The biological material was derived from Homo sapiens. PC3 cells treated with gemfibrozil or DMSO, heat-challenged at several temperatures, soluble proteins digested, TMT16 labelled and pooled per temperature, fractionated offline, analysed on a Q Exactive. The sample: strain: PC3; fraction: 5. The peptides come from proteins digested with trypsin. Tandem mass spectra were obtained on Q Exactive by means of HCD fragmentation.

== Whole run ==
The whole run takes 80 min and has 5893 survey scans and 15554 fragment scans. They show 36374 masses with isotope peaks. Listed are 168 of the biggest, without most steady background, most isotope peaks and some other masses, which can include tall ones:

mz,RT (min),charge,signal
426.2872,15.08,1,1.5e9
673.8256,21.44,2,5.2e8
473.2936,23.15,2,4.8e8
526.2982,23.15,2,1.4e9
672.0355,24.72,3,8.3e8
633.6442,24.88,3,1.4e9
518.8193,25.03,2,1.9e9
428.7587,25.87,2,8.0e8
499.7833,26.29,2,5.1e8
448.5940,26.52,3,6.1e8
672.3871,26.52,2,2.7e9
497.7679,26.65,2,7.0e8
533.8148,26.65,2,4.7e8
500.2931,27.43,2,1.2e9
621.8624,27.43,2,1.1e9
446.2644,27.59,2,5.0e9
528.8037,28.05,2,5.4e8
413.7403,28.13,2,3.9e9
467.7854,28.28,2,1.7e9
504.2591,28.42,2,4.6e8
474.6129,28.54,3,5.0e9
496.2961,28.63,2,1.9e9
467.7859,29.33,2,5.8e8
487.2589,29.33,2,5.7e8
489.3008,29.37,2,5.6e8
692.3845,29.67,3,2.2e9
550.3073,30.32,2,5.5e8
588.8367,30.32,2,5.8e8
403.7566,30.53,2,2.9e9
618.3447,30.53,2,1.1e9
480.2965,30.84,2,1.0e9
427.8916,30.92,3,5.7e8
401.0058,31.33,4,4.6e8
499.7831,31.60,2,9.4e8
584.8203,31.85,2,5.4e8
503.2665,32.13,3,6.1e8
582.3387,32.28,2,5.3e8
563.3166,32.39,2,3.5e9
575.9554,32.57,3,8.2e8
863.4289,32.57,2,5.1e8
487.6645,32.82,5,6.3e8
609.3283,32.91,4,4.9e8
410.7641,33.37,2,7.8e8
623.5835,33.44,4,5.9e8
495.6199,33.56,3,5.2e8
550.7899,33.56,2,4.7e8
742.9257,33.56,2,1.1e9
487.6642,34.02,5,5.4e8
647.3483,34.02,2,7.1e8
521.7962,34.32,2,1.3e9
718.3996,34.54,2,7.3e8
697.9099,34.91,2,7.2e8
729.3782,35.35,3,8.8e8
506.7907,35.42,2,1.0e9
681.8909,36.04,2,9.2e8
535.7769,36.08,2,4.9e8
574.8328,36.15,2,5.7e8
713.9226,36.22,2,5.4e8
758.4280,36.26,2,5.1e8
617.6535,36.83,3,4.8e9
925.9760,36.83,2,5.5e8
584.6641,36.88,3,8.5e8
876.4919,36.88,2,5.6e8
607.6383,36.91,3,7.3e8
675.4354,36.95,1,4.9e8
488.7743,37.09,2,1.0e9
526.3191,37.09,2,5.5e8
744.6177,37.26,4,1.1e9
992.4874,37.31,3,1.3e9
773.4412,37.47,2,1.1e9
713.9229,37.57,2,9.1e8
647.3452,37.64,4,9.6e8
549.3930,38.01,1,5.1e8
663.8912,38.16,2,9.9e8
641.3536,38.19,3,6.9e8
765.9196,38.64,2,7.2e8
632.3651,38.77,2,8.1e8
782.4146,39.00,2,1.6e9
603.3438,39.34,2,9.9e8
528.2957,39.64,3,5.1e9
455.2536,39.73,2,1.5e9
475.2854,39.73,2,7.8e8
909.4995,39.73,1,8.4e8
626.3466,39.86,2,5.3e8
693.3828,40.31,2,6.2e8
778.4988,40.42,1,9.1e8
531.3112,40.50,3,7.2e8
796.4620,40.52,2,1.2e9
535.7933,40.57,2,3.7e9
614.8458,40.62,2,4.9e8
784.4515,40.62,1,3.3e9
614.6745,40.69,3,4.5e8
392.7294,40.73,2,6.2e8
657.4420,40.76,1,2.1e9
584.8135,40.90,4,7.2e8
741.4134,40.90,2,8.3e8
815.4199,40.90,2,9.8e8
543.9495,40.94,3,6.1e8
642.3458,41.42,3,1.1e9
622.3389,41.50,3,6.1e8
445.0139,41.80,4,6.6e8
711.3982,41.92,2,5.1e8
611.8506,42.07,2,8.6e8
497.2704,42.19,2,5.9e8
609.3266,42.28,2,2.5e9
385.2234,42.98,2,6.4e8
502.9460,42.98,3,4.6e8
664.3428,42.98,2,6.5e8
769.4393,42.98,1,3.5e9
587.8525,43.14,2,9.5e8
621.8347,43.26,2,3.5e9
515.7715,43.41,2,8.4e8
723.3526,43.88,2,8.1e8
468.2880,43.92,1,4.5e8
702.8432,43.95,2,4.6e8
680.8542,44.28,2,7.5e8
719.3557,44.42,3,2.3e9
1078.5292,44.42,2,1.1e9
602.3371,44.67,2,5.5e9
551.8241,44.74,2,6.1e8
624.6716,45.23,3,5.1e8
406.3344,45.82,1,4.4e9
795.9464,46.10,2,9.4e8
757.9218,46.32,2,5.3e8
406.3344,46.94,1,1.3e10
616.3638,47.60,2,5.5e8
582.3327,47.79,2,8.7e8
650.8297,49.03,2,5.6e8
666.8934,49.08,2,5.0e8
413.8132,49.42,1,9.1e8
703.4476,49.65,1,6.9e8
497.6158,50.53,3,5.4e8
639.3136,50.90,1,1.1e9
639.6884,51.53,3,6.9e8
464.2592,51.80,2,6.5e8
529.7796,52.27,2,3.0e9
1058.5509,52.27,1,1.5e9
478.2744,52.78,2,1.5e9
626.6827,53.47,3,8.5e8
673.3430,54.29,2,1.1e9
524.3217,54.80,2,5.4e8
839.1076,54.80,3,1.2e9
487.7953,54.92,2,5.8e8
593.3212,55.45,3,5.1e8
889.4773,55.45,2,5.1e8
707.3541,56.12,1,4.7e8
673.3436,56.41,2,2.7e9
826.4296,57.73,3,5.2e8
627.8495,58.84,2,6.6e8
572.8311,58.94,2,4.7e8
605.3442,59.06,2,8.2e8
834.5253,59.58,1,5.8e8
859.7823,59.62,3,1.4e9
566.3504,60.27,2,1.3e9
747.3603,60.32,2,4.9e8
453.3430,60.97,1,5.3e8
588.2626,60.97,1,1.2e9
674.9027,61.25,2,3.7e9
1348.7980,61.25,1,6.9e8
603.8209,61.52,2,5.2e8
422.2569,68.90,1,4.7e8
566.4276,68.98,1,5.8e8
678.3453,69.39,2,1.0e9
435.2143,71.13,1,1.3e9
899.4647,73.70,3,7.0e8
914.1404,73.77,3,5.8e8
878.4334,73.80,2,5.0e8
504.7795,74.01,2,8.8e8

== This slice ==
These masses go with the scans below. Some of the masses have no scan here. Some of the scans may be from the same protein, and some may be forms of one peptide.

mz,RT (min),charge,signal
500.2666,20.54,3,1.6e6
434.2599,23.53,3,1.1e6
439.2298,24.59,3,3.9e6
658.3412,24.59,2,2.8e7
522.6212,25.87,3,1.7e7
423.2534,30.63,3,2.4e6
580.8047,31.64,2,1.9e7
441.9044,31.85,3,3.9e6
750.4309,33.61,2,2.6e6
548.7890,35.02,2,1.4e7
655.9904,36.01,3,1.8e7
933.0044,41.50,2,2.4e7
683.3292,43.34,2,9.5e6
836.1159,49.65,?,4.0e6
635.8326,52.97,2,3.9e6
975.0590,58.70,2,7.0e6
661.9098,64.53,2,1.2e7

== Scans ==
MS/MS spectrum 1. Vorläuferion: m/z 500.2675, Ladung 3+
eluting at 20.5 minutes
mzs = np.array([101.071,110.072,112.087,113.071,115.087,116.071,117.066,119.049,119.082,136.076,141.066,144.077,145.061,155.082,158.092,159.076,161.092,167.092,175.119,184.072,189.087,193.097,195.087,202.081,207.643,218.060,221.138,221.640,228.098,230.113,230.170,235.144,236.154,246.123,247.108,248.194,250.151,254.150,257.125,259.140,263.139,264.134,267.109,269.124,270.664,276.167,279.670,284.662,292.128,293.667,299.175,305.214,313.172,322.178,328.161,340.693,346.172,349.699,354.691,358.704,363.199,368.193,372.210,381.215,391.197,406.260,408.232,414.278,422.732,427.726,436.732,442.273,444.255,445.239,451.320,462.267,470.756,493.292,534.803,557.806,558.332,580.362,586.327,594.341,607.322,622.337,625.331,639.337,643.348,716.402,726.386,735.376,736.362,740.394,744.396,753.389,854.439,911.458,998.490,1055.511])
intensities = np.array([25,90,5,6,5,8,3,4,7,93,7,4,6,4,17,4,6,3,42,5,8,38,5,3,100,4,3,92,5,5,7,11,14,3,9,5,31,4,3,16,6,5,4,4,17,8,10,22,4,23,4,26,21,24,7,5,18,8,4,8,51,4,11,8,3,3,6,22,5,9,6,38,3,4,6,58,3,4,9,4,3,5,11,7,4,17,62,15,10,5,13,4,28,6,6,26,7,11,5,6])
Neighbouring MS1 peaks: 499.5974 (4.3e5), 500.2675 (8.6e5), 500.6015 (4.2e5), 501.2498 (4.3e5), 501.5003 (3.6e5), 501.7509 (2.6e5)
Match: (tmtpro)-HGSGTQYVSTR at M+2 [firm, 99%]
Protein: Protein ARK2N (ARK2N, Q96B23)
Fragment annotation: imm Q at 101.071 | imm H at 110.072 | imm R-NH3 at 112.087 | internal-GS-CO at 117.066 | imm Y at 136.076 | internal-GT-H2O at 141.066 | internal-GS at 145.061 | y1-NH3 at 158.092 | internal-GT at 159.076 | internal-ST-CO at 161.092 | y1 at 175.119 | internal-GSG-H2O at 184.072 | internal-ST at 189.087 | internal-GSG at 202.081 | b1++ at 221.640 | internal-TQ at 230.113 | internal-YV-CO at 235.144 | b2++ at 250.151 | y2-NH3 at 259.140 | internal-YV at 263.139 | internal-QY-CO at 264.134 | y2 at 276.167 | b3-H2O++ at 284.662 | internal-QY at 292.128 | b3++ at 293.667 | intact tag at 305.214 | y5++ at 313.172 | b4++ at 322.178 | y3-NH3 at 346.172 | y3 at 363.199 | y6-H2O++ at 368.193 | internal-QYV at 391.197 | a1 at 414.278 | y7++ at 427.726 | b6++ at 436.732 | b1 at 442.273 | y4-H2O at 444.255 | y4-NH3 at 445.239 | y4 at 462.267 | a3 at 558.332 | b3 at 586.327 | y5-H2O at 607.322 | y5 at 625.331 | b4 at 643.348 | a5 at 716.402 | b5-H2O at 726.386 | y6-H2O at 735.376 | y6-NH3 at 736.362 | b5 at 744.396 | y6 at 753.389 | y7 at 854.439 | y8 at 911.458 | y9 at 998.490 | y10 at 1055.511

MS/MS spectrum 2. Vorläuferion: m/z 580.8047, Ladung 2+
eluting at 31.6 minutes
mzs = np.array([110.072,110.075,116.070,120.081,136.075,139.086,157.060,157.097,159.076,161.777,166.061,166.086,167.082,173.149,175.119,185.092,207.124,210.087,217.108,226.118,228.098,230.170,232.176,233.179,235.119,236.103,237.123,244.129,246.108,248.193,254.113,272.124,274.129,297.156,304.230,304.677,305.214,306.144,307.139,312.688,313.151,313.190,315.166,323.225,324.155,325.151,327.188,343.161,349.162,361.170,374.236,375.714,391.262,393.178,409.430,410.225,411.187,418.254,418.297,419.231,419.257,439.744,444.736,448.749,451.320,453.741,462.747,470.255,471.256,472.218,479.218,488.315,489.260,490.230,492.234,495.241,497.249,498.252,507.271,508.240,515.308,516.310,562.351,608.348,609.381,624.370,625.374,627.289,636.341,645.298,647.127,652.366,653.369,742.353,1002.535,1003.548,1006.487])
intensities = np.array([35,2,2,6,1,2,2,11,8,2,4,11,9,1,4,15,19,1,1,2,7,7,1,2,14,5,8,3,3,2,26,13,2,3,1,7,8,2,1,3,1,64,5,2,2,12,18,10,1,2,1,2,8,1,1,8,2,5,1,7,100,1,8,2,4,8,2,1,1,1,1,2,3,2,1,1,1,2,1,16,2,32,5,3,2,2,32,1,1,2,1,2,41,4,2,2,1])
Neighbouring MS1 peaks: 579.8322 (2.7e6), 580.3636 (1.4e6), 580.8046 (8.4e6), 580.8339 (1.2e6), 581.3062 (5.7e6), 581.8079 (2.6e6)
Match: (tmtpro)-NPHPSSAF [firm, 99%]
Protein: Biliverdin reductase A (BLVRA, P53004)
Fragment annotation: imm H at 110.072 | imm F at 120.081 | internal-PS-CO at 157.097 | internal-SA at 159.076 | y1 at 166.086 | internal-PS-H2O at 167.082 | internal-PS at 185.092 | internal-PH-CO at 207.124 | internal-SSA-H2O at 228.098 | internal-PH at 235.119 | y2 at 237.123 | internal-SSA at 246.108 | internal-PSS-H2O at 254.113 | internal-PSS at 272.124 | intact tag at 305.214 | y3-H2O at 306.144 | y3 at 324.155 | internal-PSSA at 343.161 | b4++ at 375.714 | a1 at 391.262 | y4-H2O at 393.178 | b5-H2O++ at 410.225 | y4 at 411.187 | b5++ at 419.231 | b1 at 419.257 | b6-H2O++ at 453.741 | b6++ at 462.747 | a2 at 488.315 | b7-H2O++ at 489.260 | y5-H2O at 490.230 | y5 at 508.240 | b2 at 516.310 | a3 at 625.374 | y6-H2O at 627.289 | b3-NH3 at 636.341 | y6 at 645.298 | b3 at 653.369 | y7 at 742.353

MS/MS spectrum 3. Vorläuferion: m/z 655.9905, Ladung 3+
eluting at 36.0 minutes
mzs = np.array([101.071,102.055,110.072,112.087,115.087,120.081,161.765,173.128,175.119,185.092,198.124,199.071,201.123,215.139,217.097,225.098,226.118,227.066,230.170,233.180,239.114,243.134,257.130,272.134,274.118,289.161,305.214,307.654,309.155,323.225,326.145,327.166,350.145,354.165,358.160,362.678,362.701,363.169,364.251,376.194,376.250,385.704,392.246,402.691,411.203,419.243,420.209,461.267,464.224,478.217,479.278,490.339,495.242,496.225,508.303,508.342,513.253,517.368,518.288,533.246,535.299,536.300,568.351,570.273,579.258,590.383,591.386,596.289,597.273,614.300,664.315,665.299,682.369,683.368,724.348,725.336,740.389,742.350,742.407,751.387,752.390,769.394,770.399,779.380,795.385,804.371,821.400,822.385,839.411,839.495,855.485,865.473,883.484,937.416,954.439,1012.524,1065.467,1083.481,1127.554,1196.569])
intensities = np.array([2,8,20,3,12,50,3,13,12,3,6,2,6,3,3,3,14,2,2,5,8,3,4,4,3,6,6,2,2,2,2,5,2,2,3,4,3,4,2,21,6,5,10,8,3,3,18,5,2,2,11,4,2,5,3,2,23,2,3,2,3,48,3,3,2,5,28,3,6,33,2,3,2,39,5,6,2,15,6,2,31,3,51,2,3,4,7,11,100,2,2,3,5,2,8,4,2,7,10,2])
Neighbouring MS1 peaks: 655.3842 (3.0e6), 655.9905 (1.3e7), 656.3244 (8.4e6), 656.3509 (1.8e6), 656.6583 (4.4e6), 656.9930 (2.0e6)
Match: (tmtpro)-SSGFSLEDPQTHSNR [firm, 99%]
Protein: Heat shock protein HSP 90-beta (HSP90AB1, P08238)
Fragment annotation: imm Q at 101.071 | imm E at 102.055 | imm H at 110.072 | imm R-NH3 at 112.087 | imm F at 120.081 | internal-SL-CO at 173.128 | y1 at 175.119 | internal-PQ-CO at 198.124 | internal-SL at 201.123 | internal-LE-CO at 215.139 | internal-HS at 225.098 | internal-PQ at 226.118 | internal-TH at 239.114 | internal-LE at 243.134 | y4++ at 257.130 | y2-NH3 at 272.134 | y2 at 289.161 | intact tag at 305.214 | y5++ at 307.654 | internal-PQT-H2O at 309.155 | internal-THS at 326.145 | internal-PQT at 327.166 | internal-LED at 358.160 | y6-H2O++ at 362.678 | y6-NH3++ at 363.169 | a1 at 364.251 | y3 at 376.194 | b1 at 392.246 | y7-H2O++ at 411.203 | y7++ at 420.209 | b2-H2O at 461.267 | internal-PQTH at 464.224 | b2 at 479.278 | y4-H2O at 495.242 | y4-NH3 at 496.225 | a3 at 508.303 | y4 at 513.253 | b3-H2O at 518.288 | b3 at 536.300 | y5-H2O at 596.289 | y5-NH3 at 597.273 | y5 at 614.300 | internal-PQTHSN at 665.299 | b4 at 683.368 | y6-H2O at 724.348 | y6-NH3 at 725.336 | a5 at 742.407 | b5-H2O at 752.390 | b5 at 770.399 | y7-H2O at 821.400 | y7-NH3 at 822.385 | y7 at 839.411 | a6 at 855.485 | b6-H2O at 865.473 | b6 at 883.484 | y8-NH3 at 937.416 | y8 at 954.439 | b7 at 1012.524 | y9-H2O at 1065.467 | y9 at 1083.481 | b8 at 1127.554 | y10 at 1196.569

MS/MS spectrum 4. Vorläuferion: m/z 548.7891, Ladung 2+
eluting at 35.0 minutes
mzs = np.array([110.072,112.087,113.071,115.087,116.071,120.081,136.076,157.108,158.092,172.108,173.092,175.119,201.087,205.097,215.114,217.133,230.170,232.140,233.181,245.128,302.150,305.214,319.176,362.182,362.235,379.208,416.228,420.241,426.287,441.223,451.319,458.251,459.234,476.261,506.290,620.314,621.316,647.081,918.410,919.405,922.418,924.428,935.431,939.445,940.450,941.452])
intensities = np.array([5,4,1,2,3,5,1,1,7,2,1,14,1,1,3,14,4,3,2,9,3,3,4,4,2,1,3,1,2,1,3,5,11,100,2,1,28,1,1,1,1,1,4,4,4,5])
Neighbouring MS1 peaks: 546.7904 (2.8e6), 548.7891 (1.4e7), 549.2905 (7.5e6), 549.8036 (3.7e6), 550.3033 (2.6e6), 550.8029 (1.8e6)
Match: (tmtpro)-GSGDPFGR [firm, 99%]
Protein: EH domain-binding protein 1-like protein 1 (EHBP1L1, Q8N3D4)
Fragment annotation: imm R-NH3 at 112.087 | imm F at 120.081 | y1-H2O at 157.108 | y1-NH3 at 158.092 | y1 at 175.119 | internal-FG at 205.097 | y2-NH3 at 215.114 | internal-PF-CO at 217.133 | y2 at 232.140 | internal-PF at 245.128 | internal-PFG at 302.150 | intact tag at 305.214 | y3-NH3 at 362.182 | b1 at 362.235 | y3 at 379.208 | y4-H2O at 458.251 | y4-NH3 at 459.234 | y4 at 476.261 | b3 at 506.290 | b4 at 621.316

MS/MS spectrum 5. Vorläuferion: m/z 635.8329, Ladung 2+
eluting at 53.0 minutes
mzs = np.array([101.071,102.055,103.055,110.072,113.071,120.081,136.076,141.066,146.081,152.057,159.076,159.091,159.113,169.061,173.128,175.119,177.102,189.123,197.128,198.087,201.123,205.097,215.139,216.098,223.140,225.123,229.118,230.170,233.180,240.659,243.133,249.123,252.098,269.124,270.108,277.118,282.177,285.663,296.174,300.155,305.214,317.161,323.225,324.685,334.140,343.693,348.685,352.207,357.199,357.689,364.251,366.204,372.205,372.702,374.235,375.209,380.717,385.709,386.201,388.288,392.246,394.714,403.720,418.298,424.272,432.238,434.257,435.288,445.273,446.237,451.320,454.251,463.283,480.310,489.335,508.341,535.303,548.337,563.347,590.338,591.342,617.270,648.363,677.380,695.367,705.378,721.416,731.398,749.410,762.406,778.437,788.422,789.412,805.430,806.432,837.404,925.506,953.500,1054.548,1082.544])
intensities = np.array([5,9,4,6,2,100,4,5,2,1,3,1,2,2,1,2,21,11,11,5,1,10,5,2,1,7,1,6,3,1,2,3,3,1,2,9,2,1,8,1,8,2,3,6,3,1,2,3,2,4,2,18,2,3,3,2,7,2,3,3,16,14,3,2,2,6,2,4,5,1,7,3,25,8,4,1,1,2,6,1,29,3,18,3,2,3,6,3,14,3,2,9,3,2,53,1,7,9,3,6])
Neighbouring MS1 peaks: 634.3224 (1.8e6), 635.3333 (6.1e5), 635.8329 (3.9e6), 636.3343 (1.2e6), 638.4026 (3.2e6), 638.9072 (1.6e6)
Match: (tmtpro)-SAQGTGFELG [firm, 99%]
Protein: Palmitoyltransferase ZDHHC5 (ZDHHC5, Q9C0B5)
Fragment annotation: imm Q at 101.071 | imm E at 102.055 | imm F at 120.081 | internal-GT-H2O at 141.066 | internal-GT at 159.076 | internal-GF-CO at 177.102 | y2 at 189.123 | internal-GTG-H2O at 198.087 | internal-GF at 205.097 | internal-EL-CO at 215.139 | internal-GTG at 216.098 | internal-EL-H2O at 225.123 | internal-EL at 243.133 | internal-FE-CO at 249.123 | internal-FE at 277.118 | y3-H2O at 300.155 | intact tag at 305.214 | internal-GFE at 334.140 | a1 at 364.251 | b1 at 392.246 | a2 at 435.288 | b2-H2O at 445.273 | b2 at 463.283 | a3 at 563.347 | b3 at 591.342 | b4 at 648.363 | a5 at 721.416 | b5-H2O at 731.398 | b5 at 749.410 | a6 at 778.437 | b6-H2O at 788.422 | b6-NH3 at 789.412 | b6 at 806.432 | a7 at 925.506 | b7 at 953.500 | a8 at 1054.548 | b8 at 1082.544

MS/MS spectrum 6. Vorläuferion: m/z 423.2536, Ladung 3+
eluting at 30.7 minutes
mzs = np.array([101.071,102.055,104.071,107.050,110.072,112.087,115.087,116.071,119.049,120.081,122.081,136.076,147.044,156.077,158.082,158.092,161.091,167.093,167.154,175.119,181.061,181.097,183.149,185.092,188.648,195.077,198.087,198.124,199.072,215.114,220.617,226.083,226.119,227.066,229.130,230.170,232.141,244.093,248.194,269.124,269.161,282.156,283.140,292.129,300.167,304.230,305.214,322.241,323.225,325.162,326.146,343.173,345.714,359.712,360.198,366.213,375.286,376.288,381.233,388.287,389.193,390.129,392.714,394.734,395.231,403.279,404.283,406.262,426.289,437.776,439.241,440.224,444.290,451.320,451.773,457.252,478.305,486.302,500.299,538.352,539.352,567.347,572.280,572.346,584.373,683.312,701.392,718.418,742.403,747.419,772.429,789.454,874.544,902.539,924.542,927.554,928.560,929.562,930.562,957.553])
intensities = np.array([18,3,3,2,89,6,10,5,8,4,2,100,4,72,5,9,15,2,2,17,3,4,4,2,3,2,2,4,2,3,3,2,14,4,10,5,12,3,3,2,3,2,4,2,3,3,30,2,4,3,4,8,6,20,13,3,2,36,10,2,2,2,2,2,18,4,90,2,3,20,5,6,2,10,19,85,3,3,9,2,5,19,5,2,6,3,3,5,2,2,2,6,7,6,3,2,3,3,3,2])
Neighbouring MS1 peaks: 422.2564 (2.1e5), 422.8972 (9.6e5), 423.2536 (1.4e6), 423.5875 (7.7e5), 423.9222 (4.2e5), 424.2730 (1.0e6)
Match: (tmtpro)-RQEALPLH [good, 95%]
Protein: Kinectin (KTN1, Q86UP2)
Fragment annotation: imm Q at 101.071 | imm E at 102.055 | imm H at 110.072 | imm R-NH3 at 112.087 | y1 at 156.077 | y2 at 269.161 | intact tag at 305.214 | b3++ at 359.712 | y3 at 366.213 | b4++ at 395.231 | b5++ at 451.773 | b6++ at 500.299 | b2-NH3 at 572.346 | b3-NH3 at 701.392 | b3 at 718.418 | b4-NH3 at 772.429 | b4 at 789.454 | a5 at 874.544 | b5 at 902.539

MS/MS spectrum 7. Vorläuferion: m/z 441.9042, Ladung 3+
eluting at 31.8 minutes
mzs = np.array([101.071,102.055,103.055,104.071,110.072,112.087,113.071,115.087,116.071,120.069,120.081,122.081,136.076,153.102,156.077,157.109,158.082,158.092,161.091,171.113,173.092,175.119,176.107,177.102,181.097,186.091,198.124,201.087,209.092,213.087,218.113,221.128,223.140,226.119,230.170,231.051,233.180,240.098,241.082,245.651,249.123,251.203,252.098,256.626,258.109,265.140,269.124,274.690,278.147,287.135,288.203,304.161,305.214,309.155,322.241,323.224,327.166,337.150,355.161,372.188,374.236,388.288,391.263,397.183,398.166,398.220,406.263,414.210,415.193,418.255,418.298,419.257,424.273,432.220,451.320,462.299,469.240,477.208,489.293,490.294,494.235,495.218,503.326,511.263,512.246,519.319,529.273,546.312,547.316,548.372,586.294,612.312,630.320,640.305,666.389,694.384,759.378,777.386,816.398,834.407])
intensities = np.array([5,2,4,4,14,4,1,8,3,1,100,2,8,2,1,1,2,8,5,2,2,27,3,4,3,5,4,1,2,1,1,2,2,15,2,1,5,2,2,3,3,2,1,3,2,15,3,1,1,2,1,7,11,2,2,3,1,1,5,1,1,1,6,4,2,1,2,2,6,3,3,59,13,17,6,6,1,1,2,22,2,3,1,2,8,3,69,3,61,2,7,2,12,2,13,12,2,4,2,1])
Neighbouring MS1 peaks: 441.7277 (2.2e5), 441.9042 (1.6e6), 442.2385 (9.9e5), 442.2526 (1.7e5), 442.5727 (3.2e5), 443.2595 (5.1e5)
Match: (tmtpro)-NAGFTPQER [firm, 99%]
Protein: DNA repair nuclease/redox regulator APEX1 (APEX1, P27695)
Fragment annotation: imm Q at 101.071 | imm E at 102.055 | imm R-NH3 at 112.087 | imm F at 120.081 | y1-H2O at 157.109 | y1-NH3 at 158.092 | y1 at 175.119 | internal-PQ-CO at 198.124 | internal-FT-CO at 221.128 | internal-PQ at 226.119 | internal-QE-H2O at 240.098 | internal-FT at 249.123 | y4-NH3++ at 256.626 | internal-QE at 258.109 | y4++ at 265.140 | y2-NH3 at 287.135 | y2 at 304.161 | intact tag at 305.214 | internal-TPQ-H2O at 309.155 | internal-TPQ at 327.166 | internal-PQE-H2O at 337.150 | internal-PQE at 355.161 | a1 at 391.263 | y3-H2O at 414.210 | y3-NH3 at 415.193 | b1 at 419.257 | y3 at 432.220 | a2 at 462.299 | b2 at 490.294 | y4-H2O at 511.263 | y4-NH3 at 512.246 | a3 at 519.319 | y4 at 529.273 | b3 at 547.316 | y5-H2O at 612.312 | y5 at 630.320 | a4 at 666.389 | b4 at 694.384 | y6-H2O at 759.378 | y6 at 777.386 | y7-H2O at 816.398 | y7 at 834.407

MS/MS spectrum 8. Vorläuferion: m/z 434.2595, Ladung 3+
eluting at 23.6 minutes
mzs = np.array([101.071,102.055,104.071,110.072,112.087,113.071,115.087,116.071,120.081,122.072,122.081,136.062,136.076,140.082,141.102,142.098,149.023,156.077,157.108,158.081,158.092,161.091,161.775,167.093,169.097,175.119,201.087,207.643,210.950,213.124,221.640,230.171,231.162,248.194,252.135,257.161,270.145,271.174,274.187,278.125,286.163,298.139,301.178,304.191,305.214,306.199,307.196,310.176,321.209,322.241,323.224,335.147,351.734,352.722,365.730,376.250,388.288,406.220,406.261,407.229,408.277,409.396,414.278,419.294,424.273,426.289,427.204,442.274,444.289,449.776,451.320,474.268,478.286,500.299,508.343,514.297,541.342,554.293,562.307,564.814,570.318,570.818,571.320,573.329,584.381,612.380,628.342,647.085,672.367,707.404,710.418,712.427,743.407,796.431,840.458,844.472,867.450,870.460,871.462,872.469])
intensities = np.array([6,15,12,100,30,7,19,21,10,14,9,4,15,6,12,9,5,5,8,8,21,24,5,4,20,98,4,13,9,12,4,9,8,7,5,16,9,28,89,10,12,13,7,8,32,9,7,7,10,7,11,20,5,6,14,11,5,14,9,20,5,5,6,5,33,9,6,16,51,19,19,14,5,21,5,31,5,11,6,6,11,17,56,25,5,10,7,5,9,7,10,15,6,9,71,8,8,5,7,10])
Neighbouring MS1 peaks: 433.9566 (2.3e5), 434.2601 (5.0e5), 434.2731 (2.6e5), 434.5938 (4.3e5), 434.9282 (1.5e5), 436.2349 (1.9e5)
Match: (tmtpro)-RPATPAEVR [firm, 99%]
Protein: SH2 domain-containing adapter protein B (SHB, Q15464)
Fragment annotation: imm E at 102.055 | imm R-NH3 at 112.087 | y1-H2O at 157.108 | y1-NH3 at 158.092 | y1 at 175.119 | b1++ at 231.162 | internal-PAT-H2O at 252.135 | y2-NH3 at 257.161 | internal-PAT at 270.145 | b2-NH3++ at 271.174 | y2 at 274.187 | y5++ at 286.163 | internal-PAE at 298.139 | intact tag at 305.214 | b3-H2O++ at 306.199 | b4++ at 365.730 | b6++ at 449.776 | y4 at 474.268 | b7++ at 514.297 | b2-NH3 at 541.342 | y5-NH3 at 554.293 | y5 at 571.320 | b3-NH3 at 612.380 | y6 at 672.367 | y7 at 743.407 | y8 at 840.458

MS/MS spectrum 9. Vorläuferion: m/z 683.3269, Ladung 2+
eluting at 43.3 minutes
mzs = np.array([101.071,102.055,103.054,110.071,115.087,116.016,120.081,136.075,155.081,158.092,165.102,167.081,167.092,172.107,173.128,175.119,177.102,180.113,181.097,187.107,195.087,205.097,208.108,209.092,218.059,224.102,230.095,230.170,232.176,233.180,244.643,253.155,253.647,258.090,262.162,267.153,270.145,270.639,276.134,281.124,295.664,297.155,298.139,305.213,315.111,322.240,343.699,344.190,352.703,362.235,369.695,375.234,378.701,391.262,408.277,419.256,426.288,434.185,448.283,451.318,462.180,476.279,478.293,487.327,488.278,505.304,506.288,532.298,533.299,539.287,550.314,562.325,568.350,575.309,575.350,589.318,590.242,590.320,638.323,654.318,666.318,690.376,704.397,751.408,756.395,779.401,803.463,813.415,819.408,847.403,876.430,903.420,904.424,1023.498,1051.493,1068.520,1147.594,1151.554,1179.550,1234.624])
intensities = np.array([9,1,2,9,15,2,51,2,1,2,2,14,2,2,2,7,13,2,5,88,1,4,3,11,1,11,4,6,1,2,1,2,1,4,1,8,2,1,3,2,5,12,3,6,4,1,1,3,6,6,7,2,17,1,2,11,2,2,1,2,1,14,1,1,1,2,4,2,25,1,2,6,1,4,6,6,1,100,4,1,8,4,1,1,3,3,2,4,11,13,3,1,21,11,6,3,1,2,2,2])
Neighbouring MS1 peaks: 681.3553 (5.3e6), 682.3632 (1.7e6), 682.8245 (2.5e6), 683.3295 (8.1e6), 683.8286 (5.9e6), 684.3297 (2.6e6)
Match: (tmtpro)-GGGGGPC(cam)GFQPA [good, 90%]
Protein: Transcriptional regulator protein Pur-beta (PURB, Q96QR8)
Fragment annotation: imm Q at 101.071 | imm F at 120.081 | internal-GP at 155.081 | internal-GF-CO at 177.102 | y2 at 187.107 | internal-GF at 205.097 | internal-C(cam)G at 218.059 | internal-PC(cam)-CO at 230.095 | internal-PC(cam) at 258.090 | internal-FQ at 276.134 | y3-H2O at 297.155 | y3-NH3 at 298.139 | intact tag at 305.213 | internal-GPC(cam) at 315.111 | b1 at 362.235 | a2 at 391.262 | b2 at 419.256 | a3 at 448.283 | internal-PC(cam)GF at 462.180 | b3 at 476.279 | a4 at 505.304 | b4 at 533.299 | a5 at 562.325 | internal-PC(cam)GFQ at 590.242 | b5 at 590.320 | a7 at 819.408 | b7 at 847.403 | a8 at 876.430 | b8 at 904.424 | a9 at 1023.498 | b9 at 1051.493 | a10 at 1151.554 | b10 at 1179.550

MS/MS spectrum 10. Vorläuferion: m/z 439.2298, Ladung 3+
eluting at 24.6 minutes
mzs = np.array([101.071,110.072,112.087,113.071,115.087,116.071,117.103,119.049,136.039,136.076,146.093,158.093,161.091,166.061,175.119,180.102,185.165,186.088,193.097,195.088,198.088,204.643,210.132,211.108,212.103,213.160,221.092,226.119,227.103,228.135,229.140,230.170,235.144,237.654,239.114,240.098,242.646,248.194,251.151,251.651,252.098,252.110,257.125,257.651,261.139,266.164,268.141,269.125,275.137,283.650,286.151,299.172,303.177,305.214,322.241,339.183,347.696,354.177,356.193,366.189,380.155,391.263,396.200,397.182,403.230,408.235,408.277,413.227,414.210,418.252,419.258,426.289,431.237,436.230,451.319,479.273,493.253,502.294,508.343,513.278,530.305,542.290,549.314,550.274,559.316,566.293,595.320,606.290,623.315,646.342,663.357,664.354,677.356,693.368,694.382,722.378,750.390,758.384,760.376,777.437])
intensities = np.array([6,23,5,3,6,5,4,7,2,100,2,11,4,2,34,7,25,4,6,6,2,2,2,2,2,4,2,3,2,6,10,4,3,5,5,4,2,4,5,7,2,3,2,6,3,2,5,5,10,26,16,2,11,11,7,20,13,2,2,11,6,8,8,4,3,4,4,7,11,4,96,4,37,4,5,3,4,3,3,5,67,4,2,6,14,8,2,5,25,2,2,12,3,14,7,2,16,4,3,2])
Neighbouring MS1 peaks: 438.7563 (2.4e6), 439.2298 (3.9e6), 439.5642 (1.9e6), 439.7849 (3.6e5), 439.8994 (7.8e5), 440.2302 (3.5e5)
Match: (tmtpro)-NM(ox)GYVQQR [firm, 99%]
Protein: Mitotic checkpoint protein BUB3 (BUB3, O43684)
Fragment annotation: imm Q at 101.071 | imm R-NH3 at 112.087 | imm Y at 136.076 | y1-NH3 at 158.093 | y1 at 175.119 | internal-GY-CO at 193.097 | internal-GY at 221.092 | internal-VQ at 228.135 | internal-QQ at 257.125 | y2-NH3 at 286.151 | y2 at 303.177 | intact tag at 305.214 | internal-VQQ at 356.193 | a1 at 391.263 | y3-H2O at 413.227 | y3-NH3 at 414.210 | b1 at 419.258 | y3 at 431.237 | b2-CH4SO at 502.294 | y4-NH3 at 513.278 | y4 at 530.305 | b3-CH4SO at 559.316 | b2 at 566.293 | a3 at 595.320 | b3-NH3 at 606.290 | b3 at 623.315 | y5 at 693.368 | b4-CH4SO at 722.378 | y6 at 750.390

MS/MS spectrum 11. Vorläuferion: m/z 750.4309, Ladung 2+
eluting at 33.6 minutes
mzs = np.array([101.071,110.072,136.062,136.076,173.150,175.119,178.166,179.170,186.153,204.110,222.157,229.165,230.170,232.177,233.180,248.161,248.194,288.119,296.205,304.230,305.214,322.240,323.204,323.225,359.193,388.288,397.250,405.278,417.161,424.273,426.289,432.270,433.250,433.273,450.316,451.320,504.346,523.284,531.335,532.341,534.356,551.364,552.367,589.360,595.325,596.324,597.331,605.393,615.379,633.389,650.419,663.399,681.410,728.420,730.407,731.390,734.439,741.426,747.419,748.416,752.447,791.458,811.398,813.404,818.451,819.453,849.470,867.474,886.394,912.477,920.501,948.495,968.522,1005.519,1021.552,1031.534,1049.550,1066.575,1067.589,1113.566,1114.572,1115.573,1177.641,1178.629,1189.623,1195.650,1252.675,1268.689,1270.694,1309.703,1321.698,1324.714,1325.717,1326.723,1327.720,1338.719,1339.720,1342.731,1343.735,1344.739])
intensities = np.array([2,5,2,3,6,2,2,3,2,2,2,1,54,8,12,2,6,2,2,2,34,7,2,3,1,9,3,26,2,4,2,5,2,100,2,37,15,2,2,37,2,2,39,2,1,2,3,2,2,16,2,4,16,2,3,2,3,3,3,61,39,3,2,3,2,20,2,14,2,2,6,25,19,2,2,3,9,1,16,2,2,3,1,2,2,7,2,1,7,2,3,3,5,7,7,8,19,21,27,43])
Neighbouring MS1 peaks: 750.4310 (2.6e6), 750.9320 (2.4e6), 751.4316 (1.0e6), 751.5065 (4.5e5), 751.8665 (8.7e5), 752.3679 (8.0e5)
Match: (tmtpro)-QVTDAETK(tmtpro) [firm, 99%]
Protein: Mitotic checkpoint protein BUB3 (BUB3, O43684)
Fragment annotation: imm Q at 101.071 | internal-TDA at 288.119 | intact tag at 305.214 | a1 at 405.278 | internal-TDAE at 417.161 | b1 at 433.273 | y1 at 451.320 | a2 at 504.346 | b2 at 532.341 | y2-H2O at 534.356 | y2 at 552.367 | a3 at 605.393 | b3-H2O at 615.379 | b3 at 633.389 | y3-H2O at 663.399 | y3 at 681.410 | b4-H2O at 730.407 | b4-NH3 at 731.390 | y4-H2O at 734.439 | parent-H2O++ at 741.426 | b4 at 748.416 | y4 at 752.447 | a5 at 791.458 | b5 at 819.453 | y5-H2O at 849.470 | y5 at 867.474 | a6 at 920.501 | b6 at 948.495 | y6 at 968.522 | a7 at 1021.552 | b7-H2O at 1031.534 | b7 at 1049.550 | y7 at 1067.589

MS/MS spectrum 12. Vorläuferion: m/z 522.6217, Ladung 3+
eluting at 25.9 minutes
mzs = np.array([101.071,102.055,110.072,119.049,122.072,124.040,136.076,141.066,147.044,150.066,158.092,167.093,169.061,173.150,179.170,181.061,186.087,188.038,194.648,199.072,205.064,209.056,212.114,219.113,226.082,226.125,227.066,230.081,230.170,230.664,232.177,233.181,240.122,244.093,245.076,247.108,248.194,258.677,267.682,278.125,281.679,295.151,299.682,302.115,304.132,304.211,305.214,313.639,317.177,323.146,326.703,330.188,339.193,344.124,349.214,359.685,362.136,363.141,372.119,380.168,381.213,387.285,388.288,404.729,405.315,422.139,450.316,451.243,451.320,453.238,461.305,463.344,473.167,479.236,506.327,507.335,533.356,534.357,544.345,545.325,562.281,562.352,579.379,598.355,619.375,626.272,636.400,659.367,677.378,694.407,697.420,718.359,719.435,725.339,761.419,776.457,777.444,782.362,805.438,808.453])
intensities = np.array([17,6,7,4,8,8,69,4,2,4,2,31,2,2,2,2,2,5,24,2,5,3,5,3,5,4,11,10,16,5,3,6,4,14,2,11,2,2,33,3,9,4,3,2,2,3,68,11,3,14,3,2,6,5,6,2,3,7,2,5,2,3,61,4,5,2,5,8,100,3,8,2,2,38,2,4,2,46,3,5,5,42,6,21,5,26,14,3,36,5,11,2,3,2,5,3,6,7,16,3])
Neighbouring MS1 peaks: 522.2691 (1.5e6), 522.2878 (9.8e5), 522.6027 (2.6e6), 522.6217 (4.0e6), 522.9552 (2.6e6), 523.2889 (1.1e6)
Match: K(tmtpro)EDQYM(ox)K(tmtpro) [speculative, 35%] / none of these [fair, 65%]
Protein: Biliverdin reductase A (BLVRA, P53004), if the peptide is right
Fragment annotation: imm Q at 101.071 | imm E at 102.055 | imm Y at 136.076 | y2-CH4SO++ at 267.682 | b2++ at 281.679 | y2++ at 299.682 | intact tag at 305.214 | b3-H2O++ at 330.188 | b3++ at 339.193 | y3-CH4SO++ at 349.214 | y3++ at 381.213 | a1 at 405.315 | y1 at 451.320 | a2 at 534.357 | b2-H2O at 544.345 | b2-NH3 at 545.325 | b2 at 562.352 | y2 at 598.355 | b3-H2O at 659.367 | b3 at 677.378 | y3-CH4SO at 697.420 | y3 at 761.419 | a4 at 777.444 | b4 at 805.438

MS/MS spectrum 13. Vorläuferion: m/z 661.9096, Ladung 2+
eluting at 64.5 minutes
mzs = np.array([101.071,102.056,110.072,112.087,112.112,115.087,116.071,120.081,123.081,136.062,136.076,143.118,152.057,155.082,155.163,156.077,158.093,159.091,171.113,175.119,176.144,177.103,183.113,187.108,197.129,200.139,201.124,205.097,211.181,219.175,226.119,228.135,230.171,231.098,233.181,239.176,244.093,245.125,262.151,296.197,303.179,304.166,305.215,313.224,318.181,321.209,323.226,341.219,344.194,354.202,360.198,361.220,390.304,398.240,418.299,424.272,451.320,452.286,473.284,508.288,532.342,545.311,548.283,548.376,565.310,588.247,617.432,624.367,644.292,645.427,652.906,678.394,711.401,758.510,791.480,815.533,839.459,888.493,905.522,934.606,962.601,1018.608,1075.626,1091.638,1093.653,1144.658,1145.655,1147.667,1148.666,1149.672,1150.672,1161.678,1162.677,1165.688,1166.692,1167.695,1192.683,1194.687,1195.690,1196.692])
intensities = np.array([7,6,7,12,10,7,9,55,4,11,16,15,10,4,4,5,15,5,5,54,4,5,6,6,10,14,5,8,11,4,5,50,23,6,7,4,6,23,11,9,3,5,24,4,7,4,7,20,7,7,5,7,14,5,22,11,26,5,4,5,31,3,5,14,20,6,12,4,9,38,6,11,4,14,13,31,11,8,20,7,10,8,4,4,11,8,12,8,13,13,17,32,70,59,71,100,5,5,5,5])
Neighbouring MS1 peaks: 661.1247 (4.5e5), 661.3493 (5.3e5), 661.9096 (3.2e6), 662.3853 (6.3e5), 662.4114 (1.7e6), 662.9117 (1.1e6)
Match: (tmtpro)-LNLIGFVSR [firm, 99%]
Protein: Biliverdin reductase A (BLVRA, P53004)
Fragment annotation: imm R-NH3 at 112.087 | imm F at 120.081 | y1-NH3 at 158.093 | y1 at 175.119 | y2-NH3 at 245.125 | y2 at 262.151 | internal-GFV at 304.166 | intact tag at 305.215 | internal-IGF at 318.181 | internal-NLI at 341.219 | y3-NH3 at 344.194 | y3 at 361.220 | a1 at 390.304 | internal-NLIG at 398.240 | b1 at 418.299 | y4 at 508.288 | b2 at 532.342 | y5-NH3 at 548.283 | y5 at 565.310 | a3 at 617.432 | b3 at 645.427 | parent-H2O++ at 652.906 | y6 at 678.394 | b4 at 758.510 | y7 at 791.480 | b5 at 815.533 | y8-NH3 at 888.493 | y8 at 905.522 | a6 at 934.606 | b6 at 962.601

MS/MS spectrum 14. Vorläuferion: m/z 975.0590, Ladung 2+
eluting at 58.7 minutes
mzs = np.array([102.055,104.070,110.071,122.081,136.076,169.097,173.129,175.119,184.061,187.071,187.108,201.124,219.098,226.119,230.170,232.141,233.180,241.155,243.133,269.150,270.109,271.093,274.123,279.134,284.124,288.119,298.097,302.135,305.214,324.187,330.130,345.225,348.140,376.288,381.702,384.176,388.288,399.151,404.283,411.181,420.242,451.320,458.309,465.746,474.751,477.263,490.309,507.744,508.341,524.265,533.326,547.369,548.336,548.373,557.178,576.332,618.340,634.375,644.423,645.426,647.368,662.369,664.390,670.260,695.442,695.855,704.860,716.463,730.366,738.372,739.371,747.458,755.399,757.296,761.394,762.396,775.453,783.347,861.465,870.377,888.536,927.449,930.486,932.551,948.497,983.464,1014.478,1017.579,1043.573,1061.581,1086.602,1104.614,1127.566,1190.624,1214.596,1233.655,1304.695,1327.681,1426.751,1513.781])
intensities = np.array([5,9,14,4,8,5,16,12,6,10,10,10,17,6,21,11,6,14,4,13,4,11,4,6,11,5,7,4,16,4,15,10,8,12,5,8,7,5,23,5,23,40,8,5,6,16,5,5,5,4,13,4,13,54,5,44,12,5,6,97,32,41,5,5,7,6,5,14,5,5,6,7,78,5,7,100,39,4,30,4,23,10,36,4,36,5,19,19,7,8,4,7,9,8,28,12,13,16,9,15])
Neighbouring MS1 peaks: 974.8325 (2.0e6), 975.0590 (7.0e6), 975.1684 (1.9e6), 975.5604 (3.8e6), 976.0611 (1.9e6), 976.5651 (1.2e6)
Match: (tmtpro)-VEELIESEAPPK(tmtpro) [firm, 99%]
Protein: Protein ARK2N (ARK2N, Q96B23)
Fragment annotation: imm E at 102.055 | internal-SEA-H2O at 270.109 | internal-SEA at 288.119 | intact tag at 305.214 | a1 at 376.288 | b1 at 404.283 | y1 at 451.320 | b2 at 533.326 | y2 at 548.373 | a3 at 634.375 | y3 at 645.426 | b3 at 662.369 | y4 at 716.463 | a4 at 747.458 | b4 at 775.453 | b5 at 888.536 | b6 at 1017.579 | y7-H2O at 1043.573 | y7 at 1061.581 | b7-H2O at 1086.602 | b7 at 1104.614 | b8 at 1233.655 | b9 at 1304.695

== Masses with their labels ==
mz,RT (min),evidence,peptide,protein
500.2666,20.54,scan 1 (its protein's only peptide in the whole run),(tmtpro)-HGSGTQYVSTR at M+2,ARK2N (rests on one peptide)
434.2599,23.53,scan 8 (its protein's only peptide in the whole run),(tmtpro)-RPATPAEVR,SHB (rests on one peptide)
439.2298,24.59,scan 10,(tmtpro)-NM(ox)GYVQQR,BUB3
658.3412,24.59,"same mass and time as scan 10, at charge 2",(tmtpro)-NM(ox)GYVQQR,BUB3
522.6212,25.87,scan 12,K(tmtpro)EDQYM(ox)K(tmtpro) (only a guess),"BLVRA, if the peptide is right"
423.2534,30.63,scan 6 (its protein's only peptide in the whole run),(tmtpro)-RQEALPLH,KTN1 (rests on one peptide)
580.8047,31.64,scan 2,(tmtpro)-NPHPSSAF,BLVRA
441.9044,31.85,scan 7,(tmtpro)-NAGFTPQER,APEX1
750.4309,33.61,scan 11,(tmtpro)-QVTDAETK(tmtpro),BUB3
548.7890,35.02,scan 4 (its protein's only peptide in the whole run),(tmtpro)-GSGDPFGR,EHBP1L1 (rests on one peptide)
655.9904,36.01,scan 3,(tmtpro)-SSGFSLEDPQTHSNR,HSP90AB1
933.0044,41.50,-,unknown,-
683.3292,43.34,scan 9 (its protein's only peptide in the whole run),(tmtpro)-GGGGGPC(cam)GFQPA,PURB (rests on one peptide)
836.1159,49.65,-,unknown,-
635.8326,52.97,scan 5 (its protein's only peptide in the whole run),(tmtpro)-SAQGTGFELG,ZDHHC5 (rests on one peptide)
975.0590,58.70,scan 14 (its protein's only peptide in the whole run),(tmtpro)-VEELIESEAPPK(tmtpro),ARK2N (rests on one peptide)
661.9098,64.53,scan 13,(tmtpro)-LNLIGFVSR,BLVRA

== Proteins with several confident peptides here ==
- Scans 1 and 14: 2 peptides of Protein ARK2N (ARK2N, Q96B23). These scans cover residues 10-21 and 359-369 of its 404 residues.
- Scans 2 and 13: 2 peptides of Biliverdin reductase A (BLVRA, P53004). These scans cover residues 29-45 of its 296 residues. Scan 12 may belong here too.
- Scans 10 and 11: 2 peptides of Mitotic checkpoint protein BUB3 (BUB3, O43684). These scans cover residues 166-173 and 315-322 of its 328 residues.